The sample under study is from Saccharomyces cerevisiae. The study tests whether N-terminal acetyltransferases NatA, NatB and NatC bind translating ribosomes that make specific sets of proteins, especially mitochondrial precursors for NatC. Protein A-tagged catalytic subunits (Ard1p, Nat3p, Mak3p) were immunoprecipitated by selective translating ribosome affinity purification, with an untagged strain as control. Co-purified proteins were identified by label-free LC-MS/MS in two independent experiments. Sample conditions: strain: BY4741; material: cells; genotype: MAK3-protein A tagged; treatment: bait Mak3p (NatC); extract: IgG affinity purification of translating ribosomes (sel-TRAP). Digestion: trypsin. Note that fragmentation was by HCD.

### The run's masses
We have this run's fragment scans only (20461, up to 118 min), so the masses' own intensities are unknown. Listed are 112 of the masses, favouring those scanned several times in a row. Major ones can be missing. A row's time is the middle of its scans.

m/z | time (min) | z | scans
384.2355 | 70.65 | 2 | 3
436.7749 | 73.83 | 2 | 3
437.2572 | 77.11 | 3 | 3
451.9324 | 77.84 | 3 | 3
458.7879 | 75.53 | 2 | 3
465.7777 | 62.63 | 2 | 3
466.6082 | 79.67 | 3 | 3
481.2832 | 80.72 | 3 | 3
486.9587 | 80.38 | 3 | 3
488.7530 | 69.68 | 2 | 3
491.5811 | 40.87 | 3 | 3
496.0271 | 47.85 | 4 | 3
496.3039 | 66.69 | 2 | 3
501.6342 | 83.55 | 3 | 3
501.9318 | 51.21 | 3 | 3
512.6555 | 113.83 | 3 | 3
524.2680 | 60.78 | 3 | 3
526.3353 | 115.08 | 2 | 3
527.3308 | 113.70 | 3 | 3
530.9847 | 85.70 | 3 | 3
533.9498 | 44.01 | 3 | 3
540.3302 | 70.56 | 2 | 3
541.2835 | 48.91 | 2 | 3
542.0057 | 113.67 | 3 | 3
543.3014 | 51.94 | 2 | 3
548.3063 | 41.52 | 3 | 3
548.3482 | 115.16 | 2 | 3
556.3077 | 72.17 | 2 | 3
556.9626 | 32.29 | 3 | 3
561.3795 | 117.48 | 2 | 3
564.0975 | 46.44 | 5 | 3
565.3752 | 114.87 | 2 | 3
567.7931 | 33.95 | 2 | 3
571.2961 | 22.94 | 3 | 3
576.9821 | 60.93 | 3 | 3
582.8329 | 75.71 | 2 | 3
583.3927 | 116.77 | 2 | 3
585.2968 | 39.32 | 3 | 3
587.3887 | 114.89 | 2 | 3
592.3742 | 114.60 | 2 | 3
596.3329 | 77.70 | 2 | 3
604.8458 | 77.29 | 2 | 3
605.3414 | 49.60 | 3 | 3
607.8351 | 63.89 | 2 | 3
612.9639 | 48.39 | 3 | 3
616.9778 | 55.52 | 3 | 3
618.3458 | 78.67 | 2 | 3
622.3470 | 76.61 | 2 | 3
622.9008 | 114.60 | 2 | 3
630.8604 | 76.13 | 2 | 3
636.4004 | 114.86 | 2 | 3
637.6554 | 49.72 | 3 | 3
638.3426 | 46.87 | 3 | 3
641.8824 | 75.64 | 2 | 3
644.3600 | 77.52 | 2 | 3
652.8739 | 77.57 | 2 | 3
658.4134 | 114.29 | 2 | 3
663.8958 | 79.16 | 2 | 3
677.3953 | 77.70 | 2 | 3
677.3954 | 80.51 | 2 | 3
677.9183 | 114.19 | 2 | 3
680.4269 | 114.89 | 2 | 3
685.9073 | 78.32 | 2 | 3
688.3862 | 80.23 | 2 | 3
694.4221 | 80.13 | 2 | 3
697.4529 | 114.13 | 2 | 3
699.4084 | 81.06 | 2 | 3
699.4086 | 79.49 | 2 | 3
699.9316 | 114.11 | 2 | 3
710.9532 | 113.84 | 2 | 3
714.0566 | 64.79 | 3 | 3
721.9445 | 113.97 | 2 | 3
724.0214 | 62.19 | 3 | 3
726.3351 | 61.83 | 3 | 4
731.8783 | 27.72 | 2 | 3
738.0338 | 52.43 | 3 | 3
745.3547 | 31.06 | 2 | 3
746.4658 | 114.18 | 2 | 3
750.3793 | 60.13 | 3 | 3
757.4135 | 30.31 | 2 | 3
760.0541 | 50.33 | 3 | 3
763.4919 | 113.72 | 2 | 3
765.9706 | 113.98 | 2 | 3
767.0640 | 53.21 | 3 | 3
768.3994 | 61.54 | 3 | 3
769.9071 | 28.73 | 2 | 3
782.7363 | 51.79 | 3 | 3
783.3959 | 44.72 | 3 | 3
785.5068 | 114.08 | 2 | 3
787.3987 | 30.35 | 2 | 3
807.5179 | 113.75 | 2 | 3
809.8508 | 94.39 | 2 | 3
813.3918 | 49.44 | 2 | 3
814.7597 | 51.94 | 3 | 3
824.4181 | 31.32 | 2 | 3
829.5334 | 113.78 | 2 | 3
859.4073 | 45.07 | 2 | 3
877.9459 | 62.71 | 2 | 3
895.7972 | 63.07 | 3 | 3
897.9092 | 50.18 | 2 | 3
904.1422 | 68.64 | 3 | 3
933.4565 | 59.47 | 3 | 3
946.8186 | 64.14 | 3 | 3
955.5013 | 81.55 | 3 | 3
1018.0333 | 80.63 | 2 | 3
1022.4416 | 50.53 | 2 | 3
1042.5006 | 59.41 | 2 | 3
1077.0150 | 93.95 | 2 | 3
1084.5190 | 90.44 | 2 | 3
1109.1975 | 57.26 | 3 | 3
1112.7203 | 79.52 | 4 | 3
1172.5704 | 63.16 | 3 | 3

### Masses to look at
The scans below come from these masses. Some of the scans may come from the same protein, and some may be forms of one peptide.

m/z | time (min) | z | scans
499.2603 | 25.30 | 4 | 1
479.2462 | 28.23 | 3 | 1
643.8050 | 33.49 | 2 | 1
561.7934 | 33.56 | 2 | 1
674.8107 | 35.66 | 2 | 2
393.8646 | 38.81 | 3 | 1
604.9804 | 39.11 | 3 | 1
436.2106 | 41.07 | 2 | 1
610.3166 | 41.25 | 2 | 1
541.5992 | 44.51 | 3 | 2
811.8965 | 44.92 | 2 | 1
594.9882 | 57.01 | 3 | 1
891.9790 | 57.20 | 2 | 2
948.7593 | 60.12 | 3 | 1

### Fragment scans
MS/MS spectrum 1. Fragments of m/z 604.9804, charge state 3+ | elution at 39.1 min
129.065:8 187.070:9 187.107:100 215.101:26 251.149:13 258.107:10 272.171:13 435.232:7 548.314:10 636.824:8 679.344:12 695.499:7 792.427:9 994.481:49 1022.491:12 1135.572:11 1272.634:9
Labelled peaks: 272.171 (y2); 435.232 (y3); 548.314 (y4); 1022.491 (y9); 1135.572 (y10); 1272.634 (y11); 636.824 (y11++); 129.065 (b2); 258.107 (b3)
Candidate sequences:
#1 AGEAVIHLSEGSNLYPR	almost certain

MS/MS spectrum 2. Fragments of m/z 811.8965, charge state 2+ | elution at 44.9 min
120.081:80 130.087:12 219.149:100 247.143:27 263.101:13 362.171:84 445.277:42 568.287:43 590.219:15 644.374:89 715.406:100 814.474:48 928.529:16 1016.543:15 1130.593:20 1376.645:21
Labelled peaks: 445.277 (y4); 644.374 (y7); 715.406 (y8); 814.474 (y9); 928.529 (y10); 1130.593 (y12); 1376.645 (y14); 247.143 (b2); 362.171 (b3); 130.087 (y1-NH3); 590.219 (b5-H2O); 219.149 (a2); 263.101 (int(FD)); 120.081 (imm F)
Candidate sequences:
#1 VFDMDSNVAGAAGQIK	almost certain

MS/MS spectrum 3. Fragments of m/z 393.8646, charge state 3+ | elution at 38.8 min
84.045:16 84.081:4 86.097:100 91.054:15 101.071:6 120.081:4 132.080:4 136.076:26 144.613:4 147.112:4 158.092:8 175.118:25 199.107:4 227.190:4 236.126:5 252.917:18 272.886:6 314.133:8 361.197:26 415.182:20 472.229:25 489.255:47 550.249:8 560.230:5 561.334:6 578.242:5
Labelled peaks: 175.118 (y1); 361.197 (y2); 489.255 (y3); 199.107 (b2); 415.182 (b4); 578.242 (b5); 158.092 (y1-NH3); 472.229 (y3-NH3); 560.230 (b5-H2O); 550.249 (a5); 314.133 (int(PSE)); 84.045 (imm E-H2O); 86.097 (imm L/I); 101.071 (imm Q); 136.076 (imm Y)
Candidate sequences:
#1 TPSEYIQWR	almost certain

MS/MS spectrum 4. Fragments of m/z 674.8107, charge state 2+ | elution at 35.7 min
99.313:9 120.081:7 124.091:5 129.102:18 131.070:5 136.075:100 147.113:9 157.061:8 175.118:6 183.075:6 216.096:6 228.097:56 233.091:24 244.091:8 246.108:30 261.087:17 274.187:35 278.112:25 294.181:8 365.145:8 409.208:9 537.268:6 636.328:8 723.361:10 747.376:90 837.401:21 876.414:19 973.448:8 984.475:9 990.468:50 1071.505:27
Labelled peaks: 147.113 (y1); 294.181 (y2); 409.208 (y3); 537.268 (y4); 636.328 (y5); 723.361 (y6); 837.401 (y7); 984.475 (y8); 1071.505 (y9); 278.112 (b2); 365.145 (b3); 129.102 (y1-H2O); 261.087 (b2-NH3); 216.096 (int(QD-CO)); 244.091 (int(QD)); 120.081 (imm F); 136.075 (imm Y)
Candidate sequences:
#1 YNSFNSVQDFK	almost certain

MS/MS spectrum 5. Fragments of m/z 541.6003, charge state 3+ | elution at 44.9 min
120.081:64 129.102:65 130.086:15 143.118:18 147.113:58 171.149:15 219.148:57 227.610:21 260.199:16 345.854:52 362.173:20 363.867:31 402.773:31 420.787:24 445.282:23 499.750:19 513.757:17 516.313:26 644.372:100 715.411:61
The same neutral mass as scan 2, at another charge and at about the same time. Recurring here: that scan's b3, y4, y7 and y8.
Labelled peaks: 147.113 (y1); 260.199 (y2); 445.282 (y4); 516.313 (y5); 644.372 (y7); 715.411 (y8); 362.173 (b3); 129.102 (y1-H2O); 130.086 (y1-NH3); 219.148 (a2); 120.081 (imm F)
Candidate sequences:
#1 VFDMDSNVAGAAGQIK	highly likely

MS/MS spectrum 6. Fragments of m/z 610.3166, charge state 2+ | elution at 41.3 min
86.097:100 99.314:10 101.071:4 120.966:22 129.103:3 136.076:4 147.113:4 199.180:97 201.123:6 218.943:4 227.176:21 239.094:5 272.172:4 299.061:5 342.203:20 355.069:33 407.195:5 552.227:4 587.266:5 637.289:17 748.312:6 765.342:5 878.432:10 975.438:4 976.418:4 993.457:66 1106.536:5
Labelled peaks: 147.113 (y1); 407.195 (y3); 637.289 (y5); 765.342 (y6); 878.432 (y7); 993.457 (y8); 1106.536 (y9); 227.176 (b2); 342.203 (b3); 129.103 (y1-H2O); 748.312 (y6-NH3); 975.438 (y8-H2O); 199.180 (a2); 86.097 (imm L/I); 101.071 (imm Q)
Candidate sequences:
#1 LIDLQTEMEK	almost certain

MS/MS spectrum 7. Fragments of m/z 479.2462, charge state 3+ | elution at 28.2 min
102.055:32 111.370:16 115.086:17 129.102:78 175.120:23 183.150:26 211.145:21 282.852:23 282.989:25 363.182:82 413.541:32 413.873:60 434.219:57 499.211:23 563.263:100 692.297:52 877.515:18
Labelled peaks: 175.120 (y1); 363.182 (y3); 434.219 (y4); 563.263 (y5); 692.297 (y6); 183.150 (int(PI-CO)); 211.145 (int(PI)); 102.055 (imm E)
Candidate sequences:
#1 YKPIIEEEAGMR	highly likely

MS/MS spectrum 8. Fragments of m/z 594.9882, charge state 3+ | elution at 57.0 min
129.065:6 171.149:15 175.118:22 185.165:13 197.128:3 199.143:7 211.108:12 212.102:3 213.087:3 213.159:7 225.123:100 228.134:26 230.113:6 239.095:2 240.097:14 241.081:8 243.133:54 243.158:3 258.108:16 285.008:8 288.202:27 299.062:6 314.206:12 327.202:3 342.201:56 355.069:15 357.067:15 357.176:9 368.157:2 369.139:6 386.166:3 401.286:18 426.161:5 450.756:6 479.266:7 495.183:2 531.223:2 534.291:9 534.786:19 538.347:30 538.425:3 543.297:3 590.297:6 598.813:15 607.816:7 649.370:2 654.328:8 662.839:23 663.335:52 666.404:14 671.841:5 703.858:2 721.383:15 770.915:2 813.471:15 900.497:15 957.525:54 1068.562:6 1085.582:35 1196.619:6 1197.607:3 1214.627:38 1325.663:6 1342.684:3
Labelled peaks: 175.118 (y1); 288.202 (y2); 401.286 (y3); 538.347 (y4); 666.404 (y5); 813.471 (y6); 900.497 (y7); 450.756 (y7++); 957.525 (y8); 479.266 (y8++); 1085.582 (y9); 543.297 (y9++); 1214.627 (y10); 607.816 (y10++); 1342.684 (y11); 671.841 (y11++); 721.383 (y12++); 770.915 (y13++); 243.133 (b2); 342.201 (b3); 1068.562 (y9-NH3); 534.291 (y9-H2O++); 534.786 (y9-NH3++); 1196.619 (y10-H2O); 1197.607 (y10-NH3); 598.813 (y10-H2O++); 1325.663 (y11-NH3); 662.839 (y11-H2O++); 663.335 (y11-NH3++); 225.123 (b2-H2O); 314.206 (a3); 171.149 (int(VV-CO)); 185.165 (int(LV-CO)); 199.143 (int(VV)); 213.159 (int(LV)); 228.134 (int(VQ)); 230.113 (int(QE-CO)); 240.097 (int(QE-H2O)); 258.108 (int(QE)); 327.202 (int(VVQ)); 357.176 (int(VQE)); 368.157 (int(QEQ-H2O)); 386.166 (int(QEQ))
Candidate sequences:
#1 [Acetyl]-SLVVQEQGSFQHILR	almost certain

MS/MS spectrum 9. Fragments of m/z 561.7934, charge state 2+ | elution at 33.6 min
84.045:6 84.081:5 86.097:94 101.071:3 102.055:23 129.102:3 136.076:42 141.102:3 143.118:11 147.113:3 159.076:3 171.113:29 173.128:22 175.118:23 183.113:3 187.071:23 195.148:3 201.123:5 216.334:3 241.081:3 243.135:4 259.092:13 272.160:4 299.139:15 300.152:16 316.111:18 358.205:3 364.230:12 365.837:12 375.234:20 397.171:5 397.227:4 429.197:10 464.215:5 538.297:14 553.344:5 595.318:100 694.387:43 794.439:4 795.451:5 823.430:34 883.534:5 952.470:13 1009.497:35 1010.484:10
Labelled peaks: 175.118 (y1); 375.234 (y3); 538.297 (y4); 595.318 (y5); 694.387 (y6); 823.430 (y7); 952.470 (y8); 1009.497 (y9); 171.113 (b2); 300.152 (b3); 429.197 (b4); 358.205 (y3-NH3); 143.118 (a2); 272.160 (a3); 159.076 (int(GE-CO)); 173.128 (int(SI-CO)); 183.113 (int(SI-H2O)); 187.071 (int(GE)); 201.123 (int(SI)); 241.081 (int(EE-H2O)); 259.092 (int(EE)); 316.111 (int(GEE)); 84.045 (imm E-H2O); 86.097 (imm L/I); 102.055 (imm E); 136.076 (imm Y)
Candidate sequences:
#1 LGEEVGYSIR	almost certain

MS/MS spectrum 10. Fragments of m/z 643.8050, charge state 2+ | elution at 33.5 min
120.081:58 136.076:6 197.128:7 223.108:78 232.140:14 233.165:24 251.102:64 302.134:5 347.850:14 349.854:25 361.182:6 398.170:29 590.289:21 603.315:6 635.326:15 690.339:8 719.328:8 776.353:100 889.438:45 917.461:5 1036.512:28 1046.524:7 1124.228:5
Labelled peaks: 232.140 (y2); 361.182 (y3); 590.289 (y5); 719.328 (y6); 776.353 (y7); 889.438 (y8); 1036.512 (y9); 251.102 (b2); 398.170 (b3); 223.108 (a2); 120.081 (imm F); 136.076 (imm Y)
Candidate sequences:
#1 SYFLGETQEGR	almost certain

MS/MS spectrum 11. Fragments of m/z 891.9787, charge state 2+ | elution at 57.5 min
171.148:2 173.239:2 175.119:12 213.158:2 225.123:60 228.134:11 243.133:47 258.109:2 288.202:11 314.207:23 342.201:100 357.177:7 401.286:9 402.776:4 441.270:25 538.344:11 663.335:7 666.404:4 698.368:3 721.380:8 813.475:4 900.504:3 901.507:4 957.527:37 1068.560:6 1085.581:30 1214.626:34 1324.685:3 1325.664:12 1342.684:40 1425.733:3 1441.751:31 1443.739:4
Same neutral mass as scan 8, in a different charge state and at about the same time. Recurring here: scan 8's y5, y6, y7, y8, y9, y10, y11 and y12++.
Labelled peaks: 175.119 (y1); 288.202 (y2); 401.286 (y3); 538.344 (y4); 666.404 (y5); 813.475 (y6); 900.504 (y7); 957.527 (y8); 1085.581 (y9); 1214.626 (y10); 1342.684 (y11); 1441.751 (y12); 721.380 (y12++); 243.133 (b2); 342.201 (b3); 441.270 (b4); 698.368 (b6); 1068.560 (y9-NH3); 1325.664 (y11-NH3); 663.335 (y11-NH3++); 225.123 (b2-H2O); 314.207 (a3); 213.158 (int(LV)); 228.134 (int(VQ)); 258.109 (int(QE)); 357.177 (int(VQE))
Candidate sequences:
#1 [Acetyl]-SLVVQEQGSFQHILR	almost certain

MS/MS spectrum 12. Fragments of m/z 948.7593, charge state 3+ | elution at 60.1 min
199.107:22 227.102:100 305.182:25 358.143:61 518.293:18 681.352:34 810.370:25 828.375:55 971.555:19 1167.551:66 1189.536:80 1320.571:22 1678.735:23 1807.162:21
Labelled peaks: 305.182 (y3); 518.293 (y6); 681.352 (y7); 1189.536 (y11); 1320.571 (y12); 828.375 (b8); 1167.551 (b11); 810.370 (b8-H2O); 199.107 (int(PT)); 227.102 (int(EP)); 358.143 (int(PEM))
Candidate sequences:
#1 LPTNEDGTPLEPEMMSEEYYAAASAK	highly likely

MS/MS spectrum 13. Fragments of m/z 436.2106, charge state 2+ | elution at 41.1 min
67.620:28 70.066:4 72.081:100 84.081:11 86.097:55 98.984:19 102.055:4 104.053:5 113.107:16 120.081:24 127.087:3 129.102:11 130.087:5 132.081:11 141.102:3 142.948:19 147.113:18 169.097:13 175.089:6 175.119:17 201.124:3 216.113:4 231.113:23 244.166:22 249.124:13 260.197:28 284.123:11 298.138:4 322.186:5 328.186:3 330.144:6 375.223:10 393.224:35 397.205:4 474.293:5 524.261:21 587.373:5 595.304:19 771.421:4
Labelled peaks: 175.119 (y1); 322.186 (y2); 393.224 (y3); 524.261 (y4); 595.304 (y5); 330.144 (b3-H2O); 102.055 (a1); 249.124 (a2); 104.053 (imm M); 120.081 (imm F)
Candidate sequences:
#1 EFAMAFR	almost certain

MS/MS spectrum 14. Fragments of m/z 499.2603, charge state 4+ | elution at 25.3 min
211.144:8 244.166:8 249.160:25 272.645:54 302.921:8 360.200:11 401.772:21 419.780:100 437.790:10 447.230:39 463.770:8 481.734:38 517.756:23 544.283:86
Labelled peaks: 360.200 (y3); 447.230 (y4); 544.283 (y5); 272.645 (y5++); 211.144 (int(PL))
Candidate sequences:
#1 EDDKPKEEVAPLVPSANR	about even

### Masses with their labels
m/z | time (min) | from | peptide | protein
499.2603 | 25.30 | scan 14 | EDDKPKEEVAPLVPSANR (uncertain) | TIF4631, if the peptide is right
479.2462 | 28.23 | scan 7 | YKPIIEEEAGMR | SEC16
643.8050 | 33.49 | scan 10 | SYFLGETQEGR | CHS2
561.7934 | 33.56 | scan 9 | LGEEVGYSIR | PRP43
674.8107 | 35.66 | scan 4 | YNSFNSVQDFK | PRI1
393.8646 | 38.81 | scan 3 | TPSEYIQWR | YEF3 (or a close relative)
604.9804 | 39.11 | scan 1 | AGEAVIHLSEGSNLYPR | CHS2
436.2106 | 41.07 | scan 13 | EFAMAFR | PRI1
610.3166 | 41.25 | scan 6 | LIDLQTEMEK | PRI1
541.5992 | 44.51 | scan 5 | VFDMDSNVAGAAGQIK | CHS2
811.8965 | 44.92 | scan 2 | VFDMDSNVAGAAGQIK | CHS2
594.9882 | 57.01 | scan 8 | [Acetyl]-SLVVQEQGSFQHILR | RPS18A
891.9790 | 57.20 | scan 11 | [Acetyl]-SLVVQEQGSFQHILR | RPS18A
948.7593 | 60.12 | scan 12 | LPTNEDGTPLEPEMMSEEYYAAASAK | TIF4631

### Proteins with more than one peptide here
- Scans 1, 2, 5 and 10: 3 peptides of Chitin synthase 2 (CHS2, P14180). These scans cover residues 104-120, 457-472 and 538-548 of its 963 residues.
- Scans 4, 6 and 13: 3 peptides of DNA primase small subunit (PRI1, P10363). These scans cover residues 46-52, 59-69 and 354-363 of its 409 residues.